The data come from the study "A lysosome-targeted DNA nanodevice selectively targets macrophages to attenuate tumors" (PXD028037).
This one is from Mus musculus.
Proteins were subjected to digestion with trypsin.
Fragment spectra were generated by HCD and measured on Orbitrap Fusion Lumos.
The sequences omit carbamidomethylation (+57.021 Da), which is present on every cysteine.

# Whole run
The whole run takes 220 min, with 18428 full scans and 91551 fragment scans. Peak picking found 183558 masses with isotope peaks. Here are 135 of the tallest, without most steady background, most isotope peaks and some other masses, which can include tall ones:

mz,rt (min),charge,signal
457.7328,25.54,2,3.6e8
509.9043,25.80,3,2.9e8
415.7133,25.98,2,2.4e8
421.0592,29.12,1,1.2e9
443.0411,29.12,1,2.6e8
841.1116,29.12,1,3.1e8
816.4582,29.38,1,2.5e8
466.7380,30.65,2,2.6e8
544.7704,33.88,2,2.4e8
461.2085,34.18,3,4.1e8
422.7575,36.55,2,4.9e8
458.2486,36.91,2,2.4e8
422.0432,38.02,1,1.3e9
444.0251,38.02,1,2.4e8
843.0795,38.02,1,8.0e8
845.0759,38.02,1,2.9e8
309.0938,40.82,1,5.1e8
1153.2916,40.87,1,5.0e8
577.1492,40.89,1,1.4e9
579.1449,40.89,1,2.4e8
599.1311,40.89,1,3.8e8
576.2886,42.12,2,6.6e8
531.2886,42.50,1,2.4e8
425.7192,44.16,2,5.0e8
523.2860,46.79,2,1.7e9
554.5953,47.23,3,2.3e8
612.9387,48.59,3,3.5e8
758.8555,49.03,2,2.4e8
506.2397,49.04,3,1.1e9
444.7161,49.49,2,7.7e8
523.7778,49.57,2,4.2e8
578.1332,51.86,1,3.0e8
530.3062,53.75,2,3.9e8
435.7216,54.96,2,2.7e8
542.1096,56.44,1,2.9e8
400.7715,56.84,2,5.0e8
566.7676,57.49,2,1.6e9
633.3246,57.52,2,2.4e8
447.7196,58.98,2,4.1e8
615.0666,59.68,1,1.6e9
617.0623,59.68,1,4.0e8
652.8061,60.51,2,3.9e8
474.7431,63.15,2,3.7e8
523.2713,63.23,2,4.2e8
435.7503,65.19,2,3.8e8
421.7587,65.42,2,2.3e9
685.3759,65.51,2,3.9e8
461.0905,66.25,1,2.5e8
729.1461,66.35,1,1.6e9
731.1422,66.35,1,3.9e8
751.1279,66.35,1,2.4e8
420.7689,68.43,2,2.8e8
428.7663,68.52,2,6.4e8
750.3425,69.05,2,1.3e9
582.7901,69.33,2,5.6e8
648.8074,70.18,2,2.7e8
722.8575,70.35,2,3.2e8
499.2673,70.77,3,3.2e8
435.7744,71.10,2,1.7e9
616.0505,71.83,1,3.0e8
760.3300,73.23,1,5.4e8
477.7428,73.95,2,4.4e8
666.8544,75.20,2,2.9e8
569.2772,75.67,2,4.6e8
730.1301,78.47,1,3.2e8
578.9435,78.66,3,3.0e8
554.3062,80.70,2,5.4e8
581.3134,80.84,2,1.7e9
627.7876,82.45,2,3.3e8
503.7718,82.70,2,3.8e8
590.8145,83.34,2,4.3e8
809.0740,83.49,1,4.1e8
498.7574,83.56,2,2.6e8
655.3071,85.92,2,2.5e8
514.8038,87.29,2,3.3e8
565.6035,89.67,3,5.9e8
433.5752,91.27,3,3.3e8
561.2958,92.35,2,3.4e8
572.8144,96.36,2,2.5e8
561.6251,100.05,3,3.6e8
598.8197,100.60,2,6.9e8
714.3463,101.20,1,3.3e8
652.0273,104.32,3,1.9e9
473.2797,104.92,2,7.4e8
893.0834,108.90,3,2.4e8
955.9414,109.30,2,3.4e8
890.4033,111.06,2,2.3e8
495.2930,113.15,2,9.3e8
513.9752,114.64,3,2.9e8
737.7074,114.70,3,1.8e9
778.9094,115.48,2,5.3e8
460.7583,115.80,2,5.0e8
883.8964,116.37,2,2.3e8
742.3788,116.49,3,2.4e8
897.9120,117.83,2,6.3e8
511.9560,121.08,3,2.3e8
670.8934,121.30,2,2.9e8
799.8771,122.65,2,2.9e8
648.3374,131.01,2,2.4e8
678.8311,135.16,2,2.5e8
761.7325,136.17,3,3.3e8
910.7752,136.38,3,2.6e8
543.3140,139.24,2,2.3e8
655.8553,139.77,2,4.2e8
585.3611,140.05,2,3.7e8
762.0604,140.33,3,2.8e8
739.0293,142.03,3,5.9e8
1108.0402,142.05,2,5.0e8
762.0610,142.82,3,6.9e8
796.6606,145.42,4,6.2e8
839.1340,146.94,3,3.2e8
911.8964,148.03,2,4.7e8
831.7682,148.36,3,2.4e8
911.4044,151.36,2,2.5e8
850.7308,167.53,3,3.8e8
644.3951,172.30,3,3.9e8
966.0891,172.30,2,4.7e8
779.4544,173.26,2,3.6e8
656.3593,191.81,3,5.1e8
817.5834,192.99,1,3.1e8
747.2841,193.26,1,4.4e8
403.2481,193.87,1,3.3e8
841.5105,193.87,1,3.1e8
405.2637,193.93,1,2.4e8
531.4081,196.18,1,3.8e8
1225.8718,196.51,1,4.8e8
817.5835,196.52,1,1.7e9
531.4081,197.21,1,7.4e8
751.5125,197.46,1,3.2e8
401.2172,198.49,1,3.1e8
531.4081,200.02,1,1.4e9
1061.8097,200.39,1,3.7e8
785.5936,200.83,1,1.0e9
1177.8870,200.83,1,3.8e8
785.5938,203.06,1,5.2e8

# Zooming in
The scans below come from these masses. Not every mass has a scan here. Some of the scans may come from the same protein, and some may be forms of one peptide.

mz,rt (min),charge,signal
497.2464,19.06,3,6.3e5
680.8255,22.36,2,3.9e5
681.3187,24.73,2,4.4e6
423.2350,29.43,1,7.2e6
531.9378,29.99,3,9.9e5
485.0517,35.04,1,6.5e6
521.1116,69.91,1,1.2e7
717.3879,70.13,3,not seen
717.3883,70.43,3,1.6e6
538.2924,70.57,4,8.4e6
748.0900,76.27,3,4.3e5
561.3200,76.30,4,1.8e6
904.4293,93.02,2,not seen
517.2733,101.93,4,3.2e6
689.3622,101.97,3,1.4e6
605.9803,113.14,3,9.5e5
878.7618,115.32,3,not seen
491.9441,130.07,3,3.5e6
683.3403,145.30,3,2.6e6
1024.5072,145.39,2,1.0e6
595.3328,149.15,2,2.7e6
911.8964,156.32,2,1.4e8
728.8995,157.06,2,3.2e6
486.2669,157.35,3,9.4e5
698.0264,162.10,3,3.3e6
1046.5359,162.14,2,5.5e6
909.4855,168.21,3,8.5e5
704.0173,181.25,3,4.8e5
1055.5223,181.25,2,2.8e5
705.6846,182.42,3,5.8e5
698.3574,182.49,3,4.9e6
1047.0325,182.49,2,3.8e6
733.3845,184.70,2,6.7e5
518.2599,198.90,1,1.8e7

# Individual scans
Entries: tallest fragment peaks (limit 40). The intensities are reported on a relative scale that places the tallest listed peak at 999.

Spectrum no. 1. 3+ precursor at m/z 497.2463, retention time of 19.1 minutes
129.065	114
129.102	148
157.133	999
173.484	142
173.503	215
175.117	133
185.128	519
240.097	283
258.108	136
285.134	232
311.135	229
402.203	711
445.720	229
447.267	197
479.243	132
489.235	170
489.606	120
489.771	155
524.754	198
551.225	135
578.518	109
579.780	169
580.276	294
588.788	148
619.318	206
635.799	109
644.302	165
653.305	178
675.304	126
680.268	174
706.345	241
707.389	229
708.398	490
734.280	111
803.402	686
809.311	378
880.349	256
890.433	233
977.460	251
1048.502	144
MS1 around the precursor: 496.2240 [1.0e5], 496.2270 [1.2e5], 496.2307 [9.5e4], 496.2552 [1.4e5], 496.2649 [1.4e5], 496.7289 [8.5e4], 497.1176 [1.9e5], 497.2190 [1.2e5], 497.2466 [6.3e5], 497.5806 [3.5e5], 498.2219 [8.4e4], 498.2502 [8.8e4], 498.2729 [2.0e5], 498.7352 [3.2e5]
Likeliest peptide: ALEQASSPSGN[Deamidated]GSRK
How sure: fairly confident
From: Three-prime repair exonuclease 1 (Trex1, Q91XB0)
Marked peaks: 129.102 -> y1-H2O; 157.133 -> a2; 185.128 -> b2; 240.097 -> internal-EQ-H2O; 258.108 -> internal-EQ; 402.203 -> y8++; 445.720 -> y9++; 447.267 -> y4; 489.235 -> y10++; 524.754 -> y11++; 579.780 -> y12-H2O++; 580.276 -> y12-NH3++; 588.788 -> y12++; 619.318 -> y6; 644.302 -> y13-H2O++; 653.305 -> y13++; 706.345 -> y7; 803.402 -> y8; 890.433 -> y9; 977.460 -> y10; 1048.502 -> y11

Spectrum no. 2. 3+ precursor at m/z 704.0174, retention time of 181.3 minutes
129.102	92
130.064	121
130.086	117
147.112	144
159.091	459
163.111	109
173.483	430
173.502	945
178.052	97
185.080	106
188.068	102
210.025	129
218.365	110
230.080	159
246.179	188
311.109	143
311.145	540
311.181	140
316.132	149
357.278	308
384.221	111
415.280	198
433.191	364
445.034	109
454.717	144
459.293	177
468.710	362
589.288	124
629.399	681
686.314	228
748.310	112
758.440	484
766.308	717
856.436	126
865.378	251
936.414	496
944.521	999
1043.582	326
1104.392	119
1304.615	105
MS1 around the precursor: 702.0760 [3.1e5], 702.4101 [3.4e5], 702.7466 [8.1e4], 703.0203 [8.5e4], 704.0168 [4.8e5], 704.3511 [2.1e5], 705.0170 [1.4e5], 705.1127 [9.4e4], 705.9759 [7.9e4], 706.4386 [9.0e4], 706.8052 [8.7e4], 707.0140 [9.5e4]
Likeliest peptide: YM[Oxidation]N[Deamidated]SGPVVAMVWEGLNVVK
How sure: fairly confident
From: a variant or close relative of Nucleoside diphosphate kinase A (Nme1, P15532)
Marked peaks: 129.102 -> y1-H2O; 130.086 -> y1-NH3; 147.112 -> y1; 159.091 -> immonium W; 246.179 -> y2; 311.109 -> b2; 316.132 -> internal-WE; 384.221 -> internal-GLNV; 459.293 -> y4; 629.399 -> y6; 758.440 -> y7; 766.308 -> b7; 865.378 -> b8; 936.414 -> b9; 944.521 -> y8; 1043.582 -> y9

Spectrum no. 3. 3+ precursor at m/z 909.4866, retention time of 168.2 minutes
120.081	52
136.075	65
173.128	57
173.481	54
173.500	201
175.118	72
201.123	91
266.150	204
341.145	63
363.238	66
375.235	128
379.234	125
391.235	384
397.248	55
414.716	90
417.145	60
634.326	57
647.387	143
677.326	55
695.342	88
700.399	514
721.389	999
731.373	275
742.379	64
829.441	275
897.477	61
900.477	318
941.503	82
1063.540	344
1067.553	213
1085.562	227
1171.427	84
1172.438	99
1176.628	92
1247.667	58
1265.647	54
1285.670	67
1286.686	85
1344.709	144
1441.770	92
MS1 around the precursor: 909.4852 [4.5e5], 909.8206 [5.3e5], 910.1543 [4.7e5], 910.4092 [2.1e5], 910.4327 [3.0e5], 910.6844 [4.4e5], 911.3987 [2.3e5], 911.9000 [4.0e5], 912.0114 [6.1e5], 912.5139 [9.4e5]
Likeliest peptide: TVPPPVPQDPLGSPPALYAEPLDSLR
How sure: fairly confident
From: Docking protein 1 (Dok1, P97465)
Marked peaks: 136.075 -> immonium Y; 173.128 -> a2; 175.118 -> y1; 201.123 -> b2; 266.150 -> internal-PPA; 341.145 -> internal-PQD; 375.235 -> y3; 379.234 -> internal-PPAL; 391.235 -> internal-VPPP; 700.399 -> y6; 721.389 -> y13++; 829.441 -> y7; 900.477 -> y8; 1063.540 -> y9; 1176.628 -> y10; 1247.667 -> y11; 1285.670 -> b13; 1344.709 -> y12; 1441.770 -> y13

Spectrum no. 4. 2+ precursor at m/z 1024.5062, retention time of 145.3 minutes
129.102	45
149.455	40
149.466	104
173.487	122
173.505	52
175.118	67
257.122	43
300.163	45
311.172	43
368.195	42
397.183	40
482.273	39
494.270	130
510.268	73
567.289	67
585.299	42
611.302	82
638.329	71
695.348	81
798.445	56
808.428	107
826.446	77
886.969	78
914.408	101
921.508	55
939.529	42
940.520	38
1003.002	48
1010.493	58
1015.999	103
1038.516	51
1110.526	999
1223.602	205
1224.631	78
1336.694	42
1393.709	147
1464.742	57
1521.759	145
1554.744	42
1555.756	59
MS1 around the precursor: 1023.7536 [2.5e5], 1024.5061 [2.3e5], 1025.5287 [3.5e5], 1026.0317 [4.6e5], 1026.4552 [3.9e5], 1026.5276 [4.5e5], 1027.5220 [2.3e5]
Likeliest peptide: GAQAAIVVYDITNTDTFAR, carrying a sodium ion in place of a proton (+21.982 Da) at an undetermined site
How sure: tentative
From: Ras-related protein Rab-5C (Rab5c, P35278), if the peptide is right
Marked peaks: 175.118 -> y1; 257.122 -> b3; 494.270 -> y4; 1010.493 -> b10; 1015.999 -> prec-NH3++; 1038.516 -> y9; 1224.631 -> b12; 1554.744 -> b15; 1555.756 -> b15 isotope

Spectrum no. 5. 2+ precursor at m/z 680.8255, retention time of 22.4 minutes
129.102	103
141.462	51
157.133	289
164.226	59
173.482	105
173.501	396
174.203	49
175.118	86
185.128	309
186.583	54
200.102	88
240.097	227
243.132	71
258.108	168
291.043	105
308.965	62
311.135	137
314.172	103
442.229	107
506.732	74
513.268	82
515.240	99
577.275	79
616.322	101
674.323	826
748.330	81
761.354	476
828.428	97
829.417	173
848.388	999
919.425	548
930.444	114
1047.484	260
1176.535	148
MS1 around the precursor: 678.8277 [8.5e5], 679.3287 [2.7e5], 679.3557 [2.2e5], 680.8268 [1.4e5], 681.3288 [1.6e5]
Compared with scan 1, this peptide measures about 129.08 Da lighter. Shared peaks include that scan's b2. Moved by the same mass: that scan's y7 to 577.275 (y6 here), y8 to 674.323 (y7 here), y9 to 761.354 (y8 here), y10 to 848.388 (y9 here), y11 to 919.425 (y10 here).
Likeliest peptide: ALEQASSPSGNGSR
How sure: confident
From: Three-prime repair exonuclease 1 (Trex1, Q91XB0)
Marked peaks: 157.133 -> a2; 175.118 -> y1; 185.128 -> b2; 200.102 -> internal-QA; 240.097 -> internal-EQ-H2O; 243.132 -> internal-LE; 258.108 -> internal-EQ; 314.172 -> b3; 442.229 -> b4; 513.268 -> b5; 515.240 -> y11-H2O++; 577.275 -> y6; 674.323 -> y7; 761.354 -> y8; 848.388 -> y9; 919.425 -> y10; 1047.484 -> y11; 1176.535 -> y12

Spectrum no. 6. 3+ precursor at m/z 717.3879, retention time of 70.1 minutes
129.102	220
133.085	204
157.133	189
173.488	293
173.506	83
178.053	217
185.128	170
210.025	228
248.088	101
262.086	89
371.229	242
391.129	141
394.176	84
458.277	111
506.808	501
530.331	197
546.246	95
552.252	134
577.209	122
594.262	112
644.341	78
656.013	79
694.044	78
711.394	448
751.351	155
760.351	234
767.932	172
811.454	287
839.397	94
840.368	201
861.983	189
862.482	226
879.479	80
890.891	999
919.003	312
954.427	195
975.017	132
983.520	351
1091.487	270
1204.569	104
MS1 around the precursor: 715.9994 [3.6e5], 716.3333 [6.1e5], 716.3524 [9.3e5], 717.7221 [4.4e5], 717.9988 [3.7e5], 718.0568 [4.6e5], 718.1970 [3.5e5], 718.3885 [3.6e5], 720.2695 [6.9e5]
Likeliest peptide: ALENTSISQGHPPPVPRPPR
How sure: fairly confident
From: Three-prime repair exonuclease 1 (Trex1, Q91XB0)
Marked peaks: 157.133 -> a2; 185.128 -> b2; 458.277 -> y8++; 506.808 -> y9++; 656.013 -> y18+++; 711.394 -> y13++; 767.932 -> y14++; 811.454 -> y15++; 861.983 -> y16++; 862.482 -> y16++ isotope; 919.003 -> y17++; 975.017 -> y18-NH3++; 983.520 -> y18++

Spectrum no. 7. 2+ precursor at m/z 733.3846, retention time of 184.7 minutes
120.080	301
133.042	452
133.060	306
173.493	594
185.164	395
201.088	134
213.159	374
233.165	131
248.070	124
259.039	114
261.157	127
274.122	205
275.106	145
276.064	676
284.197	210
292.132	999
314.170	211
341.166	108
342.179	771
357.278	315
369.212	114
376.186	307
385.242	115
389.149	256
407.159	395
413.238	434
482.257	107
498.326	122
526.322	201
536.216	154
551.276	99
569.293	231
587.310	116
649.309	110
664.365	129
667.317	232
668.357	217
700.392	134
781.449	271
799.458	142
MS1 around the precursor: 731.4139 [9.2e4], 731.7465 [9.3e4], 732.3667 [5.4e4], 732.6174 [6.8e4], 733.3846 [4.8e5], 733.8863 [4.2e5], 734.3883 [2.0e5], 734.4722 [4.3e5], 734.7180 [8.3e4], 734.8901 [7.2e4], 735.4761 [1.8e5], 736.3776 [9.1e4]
Likeliest peptide: LVAEISSVFLDCL
How sure: confident
From: Sphingosine-1-phosphate lyase 1 (Sgpl1, Q8R0X7)
Marked peaks: 120.080 -> immonium F; 133.042 -> immonium C(cam); 185.164 -> a2; 201.088 -> internal-AE; 213.159 -> b2; 233.165 -> internal-FL-CO; 248.070 -> internal-DC-CO; 261.157 -> internal-FL; 274.122 -> y2-H2O; 276.064 -> internal-DC; 284.197 -> b3; 292.132 -> y2; 314.170 -> internal-AEI; 376.186 -> internal-FLD; 385.242 -> a4; 389.149 -> y3-H2O; 407.159 -> y3; 413.238 -> b4; 498.326 -> a5; 526.322 -> b5; 536.216 -> internal-FLDC; 649.309 -> y5-H2O; 667.317 -> y5; 700.392 -> b7; 781.449 -> b8-H2O; 799.458 -> b8

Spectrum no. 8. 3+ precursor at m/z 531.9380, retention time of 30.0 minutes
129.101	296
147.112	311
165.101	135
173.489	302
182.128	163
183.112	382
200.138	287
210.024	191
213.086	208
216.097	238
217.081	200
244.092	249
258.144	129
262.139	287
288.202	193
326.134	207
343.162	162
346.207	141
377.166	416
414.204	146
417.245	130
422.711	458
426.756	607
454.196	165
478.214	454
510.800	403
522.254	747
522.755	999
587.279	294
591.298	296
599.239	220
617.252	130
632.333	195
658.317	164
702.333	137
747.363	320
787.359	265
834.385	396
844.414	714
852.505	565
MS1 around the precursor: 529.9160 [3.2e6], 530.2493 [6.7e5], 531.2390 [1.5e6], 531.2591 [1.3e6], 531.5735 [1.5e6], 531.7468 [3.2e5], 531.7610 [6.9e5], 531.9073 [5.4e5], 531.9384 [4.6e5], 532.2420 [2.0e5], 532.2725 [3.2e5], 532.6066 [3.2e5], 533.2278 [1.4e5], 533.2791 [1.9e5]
Likeliest peptide: DEQSNPAPQVQKPR
How sure: tentative
From: Phosphatidylinositol 4,5-bisphosphate 3-kinase catalytic subunit delta isoform (Pik3cd, O35904), if the peptide is right
Marked peaks: 217.081 -> a2; 426.756 -> y7++; 510.800 -> y9++; 852.505 -> y7
Looks chimeric with: NTDQASMPDNTAAQK, charge 3, m/z 531.24; its peaks: 147.112 -> y1; 216.097 -> b2; 346.207 -> y3; 417.245 -> y4; 617.252 -> b6; 632.333 -> y6; 747.363 -> y7; 844.414 -> y8

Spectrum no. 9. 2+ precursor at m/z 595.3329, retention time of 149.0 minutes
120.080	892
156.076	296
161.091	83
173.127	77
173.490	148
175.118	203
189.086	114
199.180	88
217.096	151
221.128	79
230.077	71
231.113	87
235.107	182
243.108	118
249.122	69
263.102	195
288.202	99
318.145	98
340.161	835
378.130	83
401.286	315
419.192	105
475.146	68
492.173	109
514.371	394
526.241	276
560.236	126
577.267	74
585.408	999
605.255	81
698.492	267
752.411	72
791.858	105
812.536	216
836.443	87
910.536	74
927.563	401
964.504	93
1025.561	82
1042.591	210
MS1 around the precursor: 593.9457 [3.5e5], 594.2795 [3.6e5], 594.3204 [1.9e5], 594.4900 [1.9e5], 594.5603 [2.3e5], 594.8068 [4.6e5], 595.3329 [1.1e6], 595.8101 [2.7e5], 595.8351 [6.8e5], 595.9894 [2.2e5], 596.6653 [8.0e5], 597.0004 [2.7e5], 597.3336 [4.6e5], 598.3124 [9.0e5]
Likeliest peptide: FDDNLAILLR
How sure: confident
From: Three-prime repair exonuclease 1 (Trex1, Q91XB0)
Marked peaks: 120.080 -> immonium F; 175.118 -> y1; 230.077 -> internal-DN; 235.107 -> a2; 263.102 -> b2; 288.202 -> y2; 378.130 -> b3; 401.286 -> y3; 475.146 -> b4-NH3; 492.173 -> b4; 514.371 -> y4; 585.408 -> y5; 605.255 -> b5; 698.492 -> y6; 812.536 -> y7; 910.536 -> y8-NH3; 927.563 -> y8; 1025.561 -> y9-NH3; 1042.591 -> y9

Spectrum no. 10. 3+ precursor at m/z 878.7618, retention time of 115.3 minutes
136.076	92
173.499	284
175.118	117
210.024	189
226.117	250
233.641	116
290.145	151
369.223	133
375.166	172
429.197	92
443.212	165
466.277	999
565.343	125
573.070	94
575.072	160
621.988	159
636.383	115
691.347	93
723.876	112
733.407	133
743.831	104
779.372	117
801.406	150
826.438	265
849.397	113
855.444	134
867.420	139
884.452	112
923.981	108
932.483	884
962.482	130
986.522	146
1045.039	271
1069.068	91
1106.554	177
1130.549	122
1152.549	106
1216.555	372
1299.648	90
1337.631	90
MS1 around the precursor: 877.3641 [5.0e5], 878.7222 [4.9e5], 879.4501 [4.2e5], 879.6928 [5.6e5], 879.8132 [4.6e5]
Likeliest peptide: LKEEGYELPYNPATDDYAVPPPR
How sure: fairly confident
From: Docking protein 1 (Dok1, P97465)
Marked peaks: 136.076 -> immonium Y; 175.118 -> y1; 233.641 -> y4++; 369.223 -> y3; 375.166 -> internal-PYN; 466.277 -> y4; 565.343 -> y5; 636.383 -> y6; 779.372 -> y14-H2O++; 849.397 -> b7; 962.482 -> b8; 1130.549 -> y10

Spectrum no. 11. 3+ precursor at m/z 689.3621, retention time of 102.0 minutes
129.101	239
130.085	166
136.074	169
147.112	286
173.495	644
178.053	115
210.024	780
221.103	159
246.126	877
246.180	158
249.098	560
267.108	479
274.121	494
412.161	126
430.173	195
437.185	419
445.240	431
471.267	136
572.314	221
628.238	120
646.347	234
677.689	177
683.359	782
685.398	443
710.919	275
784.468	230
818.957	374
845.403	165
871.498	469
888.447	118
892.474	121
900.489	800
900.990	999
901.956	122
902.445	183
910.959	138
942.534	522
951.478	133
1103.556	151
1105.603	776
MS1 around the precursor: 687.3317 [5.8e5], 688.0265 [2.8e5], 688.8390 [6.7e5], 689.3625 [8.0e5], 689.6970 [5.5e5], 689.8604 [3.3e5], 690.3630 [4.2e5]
Likeliest peptide: EHYTDLKDRPFFTGLVK
How sure: fairly confident
From: Nucleoside diphosphate kinase A (Nme1, P15532)
Marked peaks: 129.101 -> y1-H2O; 130.085 -> y1-NH3; 136.074 -> immonium Y; 147.112 -> y1; 246.180 -> y2; 249.098 -> b2-H2O; 267.108 -> b2; 412.161 -> b3-H2O; 430.173 -> b3; 628.238 -> b5-H2O; 646.347 -> y16+++; 683.359 -> prec-H2O+++; 710.919 -> y12++; 818.957 -> y14++; 845.403 -> b14-H2O++; 900.489 -> y15++; 900.990 -> y15++ isotope; 901.956 -> b15-H2O++; 902.445 -> b15-NH3++; 910.959 -> b15++; 951.478 -> b16-H2O++
Looks chimeric with: CLYASVLTAQPR, charge 2, m/z 689.86; its peaks: 274.121 -> b2; 437.185 -> b3; 471.267 -> y4; 572.314 -> y5; 685.398 -> y6; 784.468 -> y7; 871.498 -> y8; 942.534 -> y9; 1105.603 -> y10

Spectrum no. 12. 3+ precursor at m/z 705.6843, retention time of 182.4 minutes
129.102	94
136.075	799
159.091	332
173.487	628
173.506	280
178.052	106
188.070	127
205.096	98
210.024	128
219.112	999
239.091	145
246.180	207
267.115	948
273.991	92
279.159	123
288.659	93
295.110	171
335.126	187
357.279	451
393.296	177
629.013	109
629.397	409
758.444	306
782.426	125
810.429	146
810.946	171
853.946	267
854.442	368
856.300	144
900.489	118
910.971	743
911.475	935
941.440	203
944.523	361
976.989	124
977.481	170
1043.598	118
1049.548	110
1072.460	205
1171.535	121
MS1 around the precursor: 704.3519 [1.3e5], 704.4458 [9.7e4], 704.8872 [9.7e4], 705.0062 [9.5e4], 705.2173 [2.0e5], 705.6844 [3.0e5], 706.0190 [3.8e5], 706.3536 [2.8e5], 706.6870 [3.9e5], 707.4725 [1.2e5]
Likeliest peptide: unassigned

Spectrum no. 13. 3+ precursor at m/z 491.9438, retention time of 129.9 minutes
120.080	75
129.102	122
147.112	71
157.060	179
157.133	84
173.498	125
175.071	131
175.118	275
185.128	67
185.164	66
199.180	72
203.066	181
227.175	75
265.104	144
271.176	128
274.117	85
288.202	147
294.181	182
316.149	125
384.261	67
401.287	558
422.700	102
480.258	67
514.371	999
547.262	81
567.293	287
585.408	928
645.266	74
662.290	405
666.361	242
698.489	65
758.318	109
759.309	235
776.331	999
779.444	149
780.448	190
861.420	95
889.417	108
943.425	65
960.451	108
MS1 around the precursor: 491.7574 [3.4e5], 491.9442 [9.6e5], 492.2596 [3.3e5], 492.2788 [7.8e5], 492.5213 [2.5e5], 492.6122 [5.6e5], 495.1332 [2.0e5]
Compared with scan 9, the neutral mass is about 284.16 Da heavier. Recurring here: that scan's y1, y2, y3, y4, y5 and y6. Moved by the same mass: scan 9's b2 to 547.262 (b4 here), b3 to 662.290 (b5 here), b4 to 776.331 (b6 here), b5 to 889.417 (b7 here).
Likeliest peptide: QRFDDNLAILLR
How sure: confident
From: Three-prime repair exonuclease 1 (Trex1, Q91XB0)
Marked peaks: 120.080 -> immonium F; 157.133 -> internal-LA-CO; 175.118 -> y1; 185.128 -> internal-LA; 199.180 -> internal-IL-CO; 227.175 -> internal-IL; 271.176 -> y2-NH3; 288.202 -> y2; 384.261 -> y3-NH3; 401.287 -> y3; 514.371 -> y4; 547.262 -> b4; 585.408 -> y5; 645.266 -> b5-NH3; 662.290 -> b5; 698.489 -> y6; 758.318 -> b6-H2O; 759.309 -> b6-NH3; 776.331 -> b6; 861.420 -> a7; 889.417 -> b7; 943.425 -> b8-NH3; 960.451 -> b8

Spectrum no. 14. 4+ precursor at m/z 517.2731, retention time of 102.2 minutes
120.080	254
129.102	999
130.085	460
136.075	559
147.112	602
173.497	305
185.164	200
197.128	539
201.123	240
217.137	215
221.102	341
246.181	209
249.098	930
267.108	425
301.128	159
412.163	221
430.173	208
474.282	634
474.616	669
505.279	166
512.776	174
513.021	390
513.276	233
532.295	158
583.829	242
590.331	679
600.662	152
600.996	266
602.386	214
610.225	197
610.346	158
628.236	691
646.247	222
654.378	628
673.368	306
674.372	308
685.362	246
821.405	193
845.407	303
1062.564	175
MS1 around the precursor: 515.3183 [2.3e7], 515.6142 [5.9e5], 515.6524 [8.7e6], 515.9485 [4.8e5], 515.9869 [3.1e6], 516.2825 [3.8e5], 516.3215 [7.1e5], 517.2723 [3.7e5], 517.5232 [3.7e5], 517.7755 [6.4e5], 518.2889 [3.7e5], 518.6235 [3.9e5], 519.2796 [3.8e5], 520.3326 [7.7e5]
Same neutral mass as scan 11, in a different charge state and at about the same time. Recurring here: scan 11's b2, b3, y1 and y2.
Likeliest peptide: EHYTDLKDRPFFTGLVK
How sure: fairly confident
From: Nucleoside diphosphate kinase A (Nme1, P15532)
Marked peaks: 120.080 -> immonium F; 129.102 -> y1-H2O; 130.085 -> y1-NH3; 136.075 -> immonium Y; 147.112 -> y1; 246.181 -> y2; 249.098 -> b2-H2O; 267.108 -> b2; 301.128 -> internal-HY; 412.163 -> b3-H2O; 430.173 -> b3; 474.282 -> y12+++; 474.616 -> y12+++ isotope; 512.776 -> prec-H2O++++; 513.021 -> prec-NH3++++; 513.276 -> prec-NH3++++ isotope; 590.331 -> y10++; 600.662 -> y15+++; 600.996 -> y15+++ isotope; 628.236 -> b5-H2O; 646.247 -> b5; 654.378 -> y11++; 845.407 -> b14-H2O++

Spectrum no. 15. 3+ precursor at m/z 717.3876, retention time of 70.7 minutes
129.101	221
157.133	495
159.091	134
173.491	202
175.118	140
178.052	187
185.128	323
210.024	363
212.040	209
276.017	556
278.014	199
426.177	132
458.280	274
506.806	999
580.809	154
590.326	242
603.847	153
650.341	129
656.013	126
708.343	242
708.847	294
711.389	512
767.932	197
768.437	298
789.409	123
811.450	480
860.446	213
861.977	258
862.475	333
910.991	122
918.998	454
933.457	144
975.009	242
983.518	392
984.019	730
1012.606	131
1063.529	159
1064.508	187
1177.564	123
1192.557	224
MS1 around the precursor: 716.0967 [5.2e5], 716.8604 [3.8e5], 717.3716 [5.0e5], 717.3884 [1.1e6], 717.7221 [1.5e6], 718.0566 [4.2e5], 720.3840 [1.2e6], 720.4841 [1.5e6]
The same precursor as scan 6. Shared peaks include scan 6's y9++, y13++, y14++, y15++, y16++, y17++, y18++ and y18+++.
Likeliest peptide: ALENTSISQGHPPPVPRPPR
How sure: confident
From: Three-prime repair exonuclease 1 (Trex1, Q91XB0)
Marked peaks: 157.133 -> a2; 175.118 -> y1; 185.128 -> b2; 458.280 -> y8++; 506.806 -> y9++; 603.847 -> y11++; 656.013 -> y18+++; 711.389 -> y13++; 767.932 -> y14++; 768.437 -> y14++ isotope; 811.450 -> y15++; 861.977 -> y16++; 862.475 -> y16++ isotope; 918.998 -> y17++; 975.009 -> y18-NH3++; 983.518 -> y18++; 984.019 -> y18++ isotope; 1012.606 -> y9

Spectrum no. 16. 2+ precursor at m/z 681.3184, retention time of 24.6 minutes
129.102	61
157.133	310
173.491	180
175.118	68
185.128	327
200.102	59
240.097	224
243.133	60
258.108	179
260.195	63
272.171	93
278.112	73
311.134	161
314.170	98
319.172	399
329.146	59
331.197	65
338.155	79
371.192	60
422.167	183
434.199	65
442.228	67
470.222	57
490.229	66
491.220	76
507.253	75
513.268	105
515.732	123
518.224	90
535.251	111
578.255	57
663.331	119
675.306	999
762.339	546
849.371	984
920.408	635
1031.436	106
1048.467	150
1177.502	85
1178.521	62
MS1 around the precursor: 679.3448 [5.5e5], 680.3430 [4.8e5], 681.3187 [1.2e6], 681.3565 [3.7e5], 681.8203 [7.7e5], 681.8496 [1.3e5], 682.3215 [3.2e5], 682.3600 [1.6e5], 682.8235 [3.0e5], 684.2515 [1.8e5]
Against scan 5, the neutral mass is about 0.99 Da heavier. Shared peaks include that scan's b2, b3, b4, b5 and y1. Shifted by that mass: that scan's y6 to 578.255, y7 to 675.306, y8 to 762.339, y9 to 849.371, y10 to 920.408.
Likeliest peptide: ALEQASSPSGN[Deamidated]GSR
How sure: confident
From: Three-prime repair exonuclease 1 (Trex1, Q91XB0)
Marked peaks: 157.133 -> a2; 175.118 -> y1; 185.128 -> b2; 200.102 -> internal-QA; 240.097 -> internal-EQ-H2O; 243.133 -> internal-LE; 258.108 -> internal-EQ; 314.170 -> b3; 319.172 -> y3; 329.146 -> y7-H2O++; 338.155 -> y7++; 371.192 -> internal-LEQ; 434.199 -> y4; 442.228 -> b4; 491.220 -> y5; 513.268 -> b5; 515.732 -> y11-H2O++; 578.255 -> y6; 675.306 -> y7; 762.339 -> y8; 849.371 -> y9; 920.408 -> y10; 1031.436 -> y11-NH3; 1048.467 -> y11; 1177.502 -> y12

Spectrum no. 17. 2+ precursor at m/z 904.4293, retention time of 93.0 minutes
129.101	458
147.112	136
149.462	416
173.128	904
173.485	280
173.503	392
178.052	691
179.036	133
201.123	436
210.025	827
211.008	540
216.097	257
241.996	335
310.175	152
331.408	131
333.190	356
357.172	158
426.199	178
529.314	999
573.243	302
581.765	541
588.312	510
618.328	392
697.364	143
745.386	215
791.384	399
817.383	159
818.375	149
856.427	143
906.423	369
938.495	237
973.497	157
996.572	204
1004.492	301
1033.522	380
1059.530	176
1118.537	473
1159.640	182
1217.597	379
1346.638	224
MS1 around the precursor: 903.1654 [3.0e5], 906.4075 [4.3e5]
Likeliest peptide: TVSSSEVNVCSEPVWK
How sure: confident
From: Phosphatidylinositol 4,5-bisphosphate 3-kinase catalytic subunit delta isoform (Pik3cd, O35904)
Marked peaks: 129.101 -> y1-H2O; 147.112 -> y1; 173.128 -> a2; 201.123 -> b2; 333.190 -> y2; 357.172 -> b4-H2O; 529.314 -> y4; 573.243 -> b6-H2O; 745.386 -> y6; 1004.492 -> y8; 1118.537 -> y9; 1217.597 -> y10; 1346.638 -> y11

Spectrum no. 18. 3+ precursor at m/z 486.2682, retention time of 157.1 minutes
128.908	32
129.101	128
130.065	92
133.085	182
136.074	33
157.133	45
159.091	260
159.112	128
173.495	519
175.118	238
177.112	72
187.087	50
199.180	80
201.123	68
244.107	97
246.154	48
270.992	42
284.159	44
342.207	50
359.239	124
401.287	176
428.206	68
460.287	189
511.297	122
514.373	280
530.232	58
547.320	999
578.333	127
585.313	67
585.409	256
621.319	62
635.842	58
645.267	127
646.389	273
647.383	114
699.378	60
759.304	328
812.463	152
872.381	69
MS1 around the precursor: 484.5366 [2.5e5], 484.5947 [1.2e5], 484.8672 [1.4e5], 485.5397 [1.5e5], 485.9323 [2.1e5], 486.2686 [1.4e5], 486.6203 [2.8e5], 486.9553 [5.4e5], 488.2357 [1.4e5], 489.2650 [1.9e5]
Compared with scan 13, the neutral mass is about 17.03 Da lighter. The peaks in common include scan 13's y1, y3, y4 and y5. Moved by the same mass: that scan's b4 to 530.232, b5 to 645.267, b6 to 759.304, b7 to 872.381.
Likeliest peptide: [Gln->pyro-Glu]-QRFDDNLAILLR
How sure: confident
From: Three-prime repair exonuclease 1 (Trex1, Q91XB0)
Marked peaks: 175.118 -> y1; 401.287 -> y3; 514.373 -> y4; 530.232 -> b4; 585.313 -> b10++; 585.409 -> y5; 645.267 -> b5; 759.304 -> b6; 872.381 -> b7

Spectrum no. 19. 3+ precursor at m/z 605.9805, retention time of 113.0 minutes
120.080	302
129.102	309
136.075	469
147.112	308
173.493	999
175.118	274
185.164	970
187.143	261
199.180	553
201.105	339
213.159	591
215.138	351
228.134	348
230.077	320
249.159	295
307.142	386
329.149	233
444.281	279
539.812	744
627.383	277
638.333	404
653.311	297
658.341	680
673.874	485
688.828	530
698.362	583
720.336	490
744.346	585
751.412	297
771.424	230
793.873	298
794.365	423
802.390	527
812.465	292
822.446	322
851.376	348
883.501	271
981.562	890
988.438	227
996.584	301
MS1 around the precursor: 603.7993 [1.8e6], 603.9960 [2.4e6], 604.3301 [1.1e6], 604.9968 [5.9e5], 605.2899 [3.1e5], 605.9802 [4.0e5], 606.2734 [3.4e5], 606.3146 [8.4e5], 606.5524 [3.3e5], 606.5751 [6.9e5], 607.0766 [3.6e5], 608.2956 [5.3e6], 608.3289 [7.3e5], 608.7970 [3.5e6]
Likeliest peptide: LVVQAGLFHGNEMLCK
How sure: confident
From: Phosphatidylinositol 4,5-bisphosphate 3-kinase catalytic subunit delta isoform (Pik3cd, O35904)
Marked peaks: 120.080 -> immonium F; 129.102 -> y1-H2O; 147.112 -> y1; 185.164 -> a2; 213.159 -> b2; 307.142 -> y2; 653.311 -> y11++; 688.828 -> y12++; 744.346 -> y13-NH3++; 793.873 -> y14-NH3++; 794.365 -> y6; 802.390 -> y14++; 851.376 -> y7; 988.438 -> y8

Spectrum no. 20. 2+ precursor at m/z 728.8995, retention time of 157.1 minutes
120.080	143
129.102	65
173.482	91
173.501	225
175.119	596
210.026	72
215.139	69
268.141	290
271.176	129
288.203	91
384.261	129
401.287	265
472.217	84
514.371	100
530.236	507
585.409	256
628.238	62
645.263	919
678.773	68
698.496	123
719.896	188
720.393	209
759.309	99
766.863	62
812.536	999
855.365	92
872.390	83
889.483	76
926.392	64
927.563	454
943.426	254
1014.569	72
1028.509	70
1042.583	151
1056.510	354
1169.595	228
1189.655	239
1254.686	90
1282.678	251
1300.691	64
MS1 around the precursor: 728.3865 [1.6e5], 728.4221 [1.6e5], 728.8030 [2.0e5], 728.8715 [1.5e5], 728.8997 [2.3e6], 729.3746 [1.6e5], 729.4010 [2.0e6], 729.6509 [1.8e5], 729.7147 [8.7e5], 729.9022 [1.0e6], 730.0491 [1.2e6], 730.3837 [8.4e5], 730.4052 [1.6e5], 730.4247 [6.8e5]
The same neutral mass as scan 18, at another charge and at about the same time. The peaks in common include scan 18's b4, b5, b6, b7, y1, y3, y4 and y5.
Likeliest peptide: [Gln->pyro-Glu]-QRFDDNLAILLR
How sure: confident
From: Three-prime repair exonuclease 1 (Trex1, Q91XB0)
Marked peaks: 120.080 -> immonium F; 175.119 -> y1; 268.141 -> b2; 271.176 -> y2-NH3; 288.203 -> y2; 384.261 -> y3-NH3; 401.287 -> y3; 472.217 -> b8++; 514.371 -> y4; 530.236 -> b4; 585.409 -> y5; 628.238 -> b5-NH3; 645.263 -> b5; 698.496 -> y6; 719.896 -> prec-H2O++; 720.393 -> prec-NH3++; 759.309 -> b6; 812.536 -> y7; 855.365 -> b7-NH3; 872.390 -> b7; 926.392 -> b8-NH3; 927.563 -> y8; 943.426 -> b8; 1028.509 -> a9; 1042.583 -> y9; 1056.510 -> b9; 1169.595 -> b10; 1189.655 -> y10; 1254.686 -> a11; 1282.678 -> b11

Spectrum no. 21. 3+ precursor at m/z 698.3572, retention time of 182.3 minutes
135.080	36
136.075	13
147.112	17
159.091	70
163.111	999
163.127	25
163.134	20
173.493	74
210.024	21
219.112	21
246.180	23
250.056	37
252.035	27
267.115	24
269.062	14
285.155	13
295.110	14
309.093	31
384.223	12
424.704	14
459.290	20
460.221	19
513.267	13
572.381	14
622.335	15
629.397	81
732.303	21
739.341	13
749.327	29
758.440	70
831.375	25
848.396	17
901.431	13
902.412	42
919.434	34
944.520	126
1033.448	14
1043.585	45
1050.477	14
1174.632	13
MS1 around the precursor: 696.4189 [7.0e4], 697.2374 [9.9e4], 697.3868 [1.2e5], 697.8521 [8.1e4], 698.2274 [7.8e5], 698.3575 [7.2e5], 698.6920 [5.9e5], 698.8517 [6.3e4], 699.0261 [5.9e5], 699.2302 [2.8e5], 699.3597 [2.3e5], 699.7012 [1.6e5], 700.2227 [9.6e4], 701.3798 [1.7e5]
Relative to scan 2, this peptide measures about 16.98 Da lighter. Recurring here: scan 2's y1, y2, y4, y6, y7, y8 and y9. Moved by the same mass: that scan's b7 to 749.327, b8 to 848.396, b9 to 919.434.
Likeliest peptide: YMNSGPVVAMVWEGLNVVK
How sure: confident
From: a variant or close relative of Nucleoside diphosphate kinase A (Nme1, P15532)
Marked peaks: 136.075 -> immonium Y; 147.112 -> y1; 159.091 -> immonium W; 246.180 -> y2; 267.115 -> a2; 285.155 -> internal-GLN; 295.110 -> b2; 384.223 -> internal-GLNV; 459.290 -> y4; 572.381 -> y5; 629.397 -> y6; 732.303 -> b7-NH3; 749.327 -> b7; 758.440 -> y7; 831.375 -> b8-NH3; 848.396 -> b8; 901.431 -> b9-H2O; 902.412 -> b9-NH3; 919.434 -> b9; 944.520 -> y8; 1033.448 -> b10-NH3; 1043.585 -> y9; 1050.477 -> b10; 1174.632 -> y10

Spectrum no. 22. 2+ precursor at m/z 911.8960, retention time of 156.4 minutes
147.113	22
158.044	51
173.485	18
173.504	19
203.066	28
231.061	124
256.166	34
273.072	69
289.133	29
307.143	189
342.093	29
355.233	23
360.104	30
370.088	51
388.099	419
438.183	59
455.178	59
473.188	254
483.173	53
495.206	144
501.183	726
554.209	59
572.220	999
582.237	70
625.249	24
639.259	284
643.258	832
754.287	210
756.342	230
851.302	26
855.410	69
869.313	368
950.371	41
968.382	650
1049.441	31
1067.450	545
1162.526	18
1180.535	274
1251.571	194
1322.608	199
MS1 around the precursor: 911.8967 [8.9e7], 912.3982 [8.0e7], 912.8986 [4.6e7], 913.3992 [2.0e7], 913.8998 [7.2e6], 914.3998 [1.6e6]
Likeliest peptide: not identified

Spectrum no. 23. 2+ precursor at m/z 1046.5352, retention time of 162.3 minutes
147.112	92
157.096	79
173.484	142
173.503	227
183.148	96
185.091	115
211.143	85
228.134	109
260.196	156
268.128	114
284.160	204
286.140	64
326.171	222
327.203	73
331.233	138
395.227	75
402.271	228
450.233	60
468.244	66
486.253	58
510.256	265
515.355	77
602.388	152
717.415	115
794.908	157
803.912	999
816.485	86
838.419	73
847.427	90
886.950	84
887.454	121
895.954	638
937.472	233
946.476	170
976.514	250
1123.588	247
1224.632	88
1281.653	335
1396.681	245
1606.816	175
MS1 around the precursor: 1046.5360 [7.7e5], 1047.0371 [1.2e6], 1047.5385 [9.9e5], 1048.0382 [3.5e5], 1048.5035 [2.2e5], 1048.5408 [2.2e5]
Likeliest peptide: LSTPSPLDGTFCVDSIAALK
How sure: confident
From: Three-prime repair exonuclease 1 (Trex1, Q91XB0)
Marked peaks: 147.112 -> y1; 157.096 -> internal-PS-CO; 183.148 -> internal-PL-CO; 185.091 -> internal-PS; 211.143 -> internal-PL; 260.196 -> y2; 268.128 -> internal-STP-H2O; 284.160 -> b3-H2O; 286.140 -> internal-STP; 326.171 -> internal-PLD; 331.233 -> y3; 395.227 -> internal-PSPL; 402.271 -> y4; 468.244 -> b5-H2O; 486.253 -> b5; 510.256 -> internal-PSPLD; 515.355 -> y5; 602.388 -> y6; 717.415 -> y7; 794.908 -> y15-H2O++; 803.912 -> y15++; 816.485 -> y8; 838.419 -> y16-H2O++; 847.427 -> y16++; 886.950 -> y17-H2O++; 887.454 -> y17-H2O++ isotope; 895.954 -> y17++; 937.472 -> y18-H2O++; 946.476 -> y18++; 976.514 -> y9; 1123.588 -> y10; 1224.632 -> y11; 1281.653 -> y12; 1396.681 -> y13; 1606.816 -> y15

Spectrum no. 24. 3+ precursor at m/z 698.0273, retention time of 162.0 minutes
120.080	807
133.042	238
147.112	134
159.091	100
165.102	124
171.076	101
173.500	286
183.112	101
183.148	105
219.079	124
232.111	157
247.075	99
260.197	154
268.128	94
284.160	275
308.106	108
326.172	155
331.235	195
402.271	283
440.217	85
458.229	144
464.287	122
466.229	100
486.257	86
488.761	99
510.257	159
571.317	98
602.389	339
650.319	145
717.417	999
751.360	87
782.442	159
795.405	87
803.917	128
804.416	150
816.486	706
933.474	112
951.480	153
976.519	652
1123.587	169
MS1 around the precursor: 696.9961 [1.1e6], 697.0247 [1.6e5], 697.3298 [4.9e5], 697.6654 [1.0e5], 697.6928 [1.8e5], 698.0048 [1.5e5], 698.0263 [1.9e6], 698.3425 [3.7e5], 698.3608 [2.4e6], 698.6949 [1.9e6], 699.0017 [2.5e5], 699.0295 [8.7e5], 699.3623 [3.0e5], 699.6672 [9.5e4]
The same neutral mass as scan 23, at another charge and at about the same time. Shared peaks include that scan's y3, y4, y6, y7, y8, y9, y10 and y15++.
Likeliest peptide: LSTPSPLDGTFCVDSIAALK
How sure: confident
From: Three-prime repair exonuclease 1 (Trex1, Q91XB0)
Marked peaks: 120.080 -> immonium F; 133.042 -> immonium C(cam); 147.112 -> y1; 183.112 -> b2-H2O; 260.197 -> y2; 284.160 -> b3-H2O; 308.106 -> internal-FC; 326.172 -> internal-PLD; 331.235 -> y3; 402.271 -> y4; 486.257 -> b5; 488.761 -> y9++; 510.257 -> internal-PSPLD; 602.389 -> y6; 717.417 -> y7; 795.405 -> y15-NH3++; 803.917 -> y15++; 804.416 -> y15++ isotope; 816.486 -> y8; 951.480 -> b10-H2O; 976.519 -> y9; 1123.587 -> y10

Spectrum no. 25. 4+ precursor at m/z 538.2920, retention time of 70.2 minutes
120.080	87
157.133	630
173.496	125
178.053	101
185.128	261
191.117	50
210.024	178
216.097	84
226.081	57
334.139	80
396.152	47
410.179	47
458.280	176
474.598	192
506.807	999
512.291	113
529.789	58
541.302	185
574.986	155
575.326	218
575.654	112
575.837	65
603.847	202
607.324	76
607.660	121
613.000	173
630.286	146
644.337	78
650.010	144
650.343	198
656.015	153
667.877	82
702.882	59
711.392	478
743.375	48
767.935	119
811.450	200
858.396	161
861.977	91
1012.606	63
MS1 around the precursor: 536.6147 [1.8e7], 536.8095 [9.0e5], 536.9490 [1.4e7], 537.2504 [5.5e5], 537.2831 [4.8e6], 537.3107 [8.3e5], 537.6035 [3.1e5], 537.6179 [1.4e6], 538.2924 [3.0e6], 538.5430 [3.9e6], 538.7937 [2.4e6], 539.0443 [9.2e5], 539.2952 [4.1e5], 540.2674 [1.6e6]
Same neutral mass as scan 15, at another charge and at about the same time. Recurring here: scan 15's y9, y9++, y11++, y13++, y14++, y15++, y16++ and y18+++.
Likeliest peptide: ALENTSISQGHPPPVPRPPR
How sure: confident
From: Three-prime repair exonuclease 1 (Trex1, Q91XB0)
Marked peaks: 157.133 -> a2; 185.128 -> b2; 216.097 -> internal-NT; 410.179 -> internal-SQGH; 458.280 -> y8++; 474.598 -> y13+++; 506.807 -> y9++; 512.291 -> y14+++; 541.302 -> y15+++; 574.986 -> y16+++; 603.847 -> y11++; 613.000 -> y17+++; 656.015 -> y18+++; 667.877 -> y12++; 702.882 -> y13-NH3++; 711.392 -> y13++; 767.935 -> y14++; 811.450 -> y15++; 861.977 -> y16++; 1012.606 -> y9

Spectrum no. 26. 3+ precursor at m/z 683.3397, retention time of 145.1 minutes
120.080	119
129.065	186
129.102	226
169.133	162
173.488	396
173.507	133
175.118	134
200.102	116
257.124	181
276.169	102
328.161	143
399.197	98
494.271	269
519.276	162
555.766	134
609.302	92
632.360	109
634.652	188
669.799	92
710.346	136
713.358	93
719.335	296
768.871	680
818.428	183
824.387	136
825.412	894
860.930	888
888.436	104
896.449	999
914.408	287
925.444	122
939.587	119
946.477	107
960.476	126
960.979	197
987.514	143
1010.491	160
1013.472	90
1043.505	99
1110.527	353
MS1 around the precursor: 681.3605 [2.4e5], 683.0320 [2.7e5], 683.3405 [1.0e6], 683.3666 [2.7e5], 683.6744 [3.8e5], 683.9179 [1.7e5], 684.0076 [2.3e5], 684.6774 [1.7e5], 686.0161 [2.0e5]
Likeliest peptide: GAQAAIVVYDITNTDTFAR + a sodium ion in place of a proton (+21.982 Da) (site open)
How sure: fairly confident
From: Ras-related protein Rab-5C (Rab5c, P35278)
Marked peaks: 120.080 -> immonium F; 129.065 -> b2; 175.118 -> y1; 200.102 -> internal-AQ; 257.124 -> b3; 328.161 -> b4; 399.197 -> b5; 494.271 -> y4; 609.302 -> y5; 669.799 -> y11++; 710.346 -> y6; 719.335 -> y12++; 768.871 -> y13++; 824.387 -> y7; 825.412 -> y14++; 860.930 -> y15++; 896.449 -> y16++; 925.444 -> y8; 960.476 -> y17++; 960.979 -> y17++ isotope; 1010.491 -> b10

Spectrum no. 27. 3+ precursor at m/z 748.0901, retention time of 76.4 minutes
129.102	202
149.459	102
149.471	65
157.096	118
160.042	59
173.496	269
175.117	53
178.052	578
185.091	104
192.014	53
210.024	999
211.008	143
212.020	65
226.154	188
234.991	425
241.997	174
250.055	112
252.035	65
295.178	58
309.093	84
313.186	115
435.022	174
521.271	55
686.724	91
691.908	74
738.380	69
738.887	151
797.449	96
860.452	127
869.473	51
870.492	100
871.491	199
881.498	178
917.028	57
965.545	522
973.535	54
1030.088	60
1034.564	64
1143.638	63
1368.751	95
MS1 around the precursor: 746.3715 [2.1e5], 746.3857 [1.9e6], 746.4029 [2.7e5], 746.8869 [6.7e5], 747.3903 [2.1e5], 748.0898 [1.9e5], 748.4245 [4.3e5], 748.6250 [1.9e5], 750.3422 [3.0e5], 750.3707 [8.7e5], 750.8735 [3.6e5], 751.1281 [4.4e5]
Likeliest peptide: SPKPAPAPKPQGLILPESGTTR
How sure: confident
From: Docking protein 1 (Dok1, P97465)
Marked peaks: 157.096 -> b3++; 175.117 -> y1; 185.091 -> b2; 295.178 -> b3-H2O; 313.186 -> b3; 521.271 -> y5; 686.724 -> y20+++; 691.908 -> b14++; 797.449 -> y15++; 860.452 -> y8; 881.498 -> y17++; 917.028 -> y18++; 965.545 -> y19++; 973.535 -> y9; 1034.564 -> b21++; 1143.638 -> y11; 1368.751 -> y13

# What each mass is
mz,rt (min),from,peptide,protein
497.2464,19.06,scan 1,ALEQASSPSGN[Deamidated]GSRK,Trex1
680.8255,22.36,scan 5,ALEQASSPSGNGSR,Trex1
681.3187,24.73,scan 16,ALEQASSPSGN[Deamidated]GSR,Trex1
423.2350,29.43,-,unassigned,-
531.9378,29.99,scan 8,DEQSNPAPQVQKPR (uncertain),"Pik3cd, if the peptide is right"
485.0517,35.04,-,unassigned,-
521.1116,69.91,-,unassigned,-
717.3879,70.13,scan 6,ALENTSISQGHPPPVPRPPR,Trex1
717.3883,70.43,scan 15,ALENTSISQGHPPPVPRPPR,Trex1
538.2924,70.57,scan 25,ALENTSISQGHPPPVPRPPR,Trex1
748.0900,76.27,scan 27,SPKPAPAPKPQGLILPESGTTR,Dok1
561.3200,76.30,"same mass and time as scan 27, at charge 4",SPKPAPAPKPQGLILPESGTTR,Dok1
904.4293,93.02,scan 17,TVSSSEVNVCSEPVWK,Pik3cd
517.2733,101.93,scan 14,EHYTDLKDRPFFTGLVK,Nme1
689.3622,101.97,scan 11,EHYTDLKDRPFFTGLVK,Nme1
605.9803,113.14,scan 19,LVVQAGLFHGNEMLCK,Pik3cd
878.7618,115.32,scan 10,LKEEGYELPYNPATDDYAVPPPR,Dok1
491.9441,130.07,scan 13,QRFDDNLAILLR,Trex1
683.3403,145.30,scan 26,"GAQAAIVVYDITNTDTFAR plus a sodium ion in place of a proton (+21.982 Da), site not determined",Rab5c
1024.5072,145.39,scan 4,GAQAAIVVYDITNTDTFAR with a sodium ion in place of a proton (+21.982 Da) (unlocalised) (only a guess),"Rab5c, if the peptide is right"
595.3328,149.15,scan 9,FDDNLAILLR,Trex1
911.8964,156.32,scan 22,unassigned,-
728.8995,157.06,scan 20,[Gln->pyro-Glu]-QRFDDNLAILLR,Trex1
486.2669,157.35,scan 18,[Gln->pyro-Glu]-QRFDDNLAILLR,Trex1
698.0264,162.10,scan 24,LSTPSPLDGTFCVDSIAALK,Trex1
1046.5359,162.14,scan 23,LSTPSPLDGTFCVDSIAALK,Trex1
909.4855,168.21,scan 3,TVPPPVPQDPLGSPPALYAEPLDSLR,Dok1
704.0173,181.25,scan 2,YM[Oxidation]N[Deamidated]SGPVVAMVWEGLNVVK,a variant or close relative of Nme1
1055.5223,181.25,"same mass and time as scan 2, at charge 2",YM[Oxidation]N[Deamidated]SGPVVAMVWEGLNVVK,a variant or close relative of Nme1
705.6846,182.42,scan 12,unassigned,-
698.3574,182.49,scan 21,YMNSGPVVAMVWEGLNVVK,a variant or close relative of Nme1
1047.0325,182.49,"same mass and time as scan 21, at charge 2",YMNSGPVVAMVWEGLNVVK,a variant or close relative of Nme1
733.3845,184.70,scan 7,LVAEISSVFLDCL,Sgpl1
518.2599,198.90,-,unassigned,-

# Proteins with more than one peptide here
- Scans 1, 5, 6, 9, 13, 15, 16, 18, 20, 23, 24 and 25: 6 peptides of Three-prime repair exonuclease 1 (Trex1, Q91XB0). These scans cover residues 43-62, 98-109 and 141-175 of its 314 residues.
- Scans 2, 11, 14 and 21: 2 peptides of Nucleoside diphosphate kinase A (Nme1, P15532) or of its close relatives.
- Scans 3, 10 and 27: 3 peptides of Docking protein 1 (Dok1, P97465). These scans cover residues 278-303 and 392-436 of its 482 residues.
- Scans 17 and 19: 2 peptides of Phosphatidylinositol 4,5-bisphosphate 3-kinase catalytic subunit delta isoform (Pik3cd, O35904). These scans cover residues 341-372 of its 1043 residues. Scan 8 may belong here too.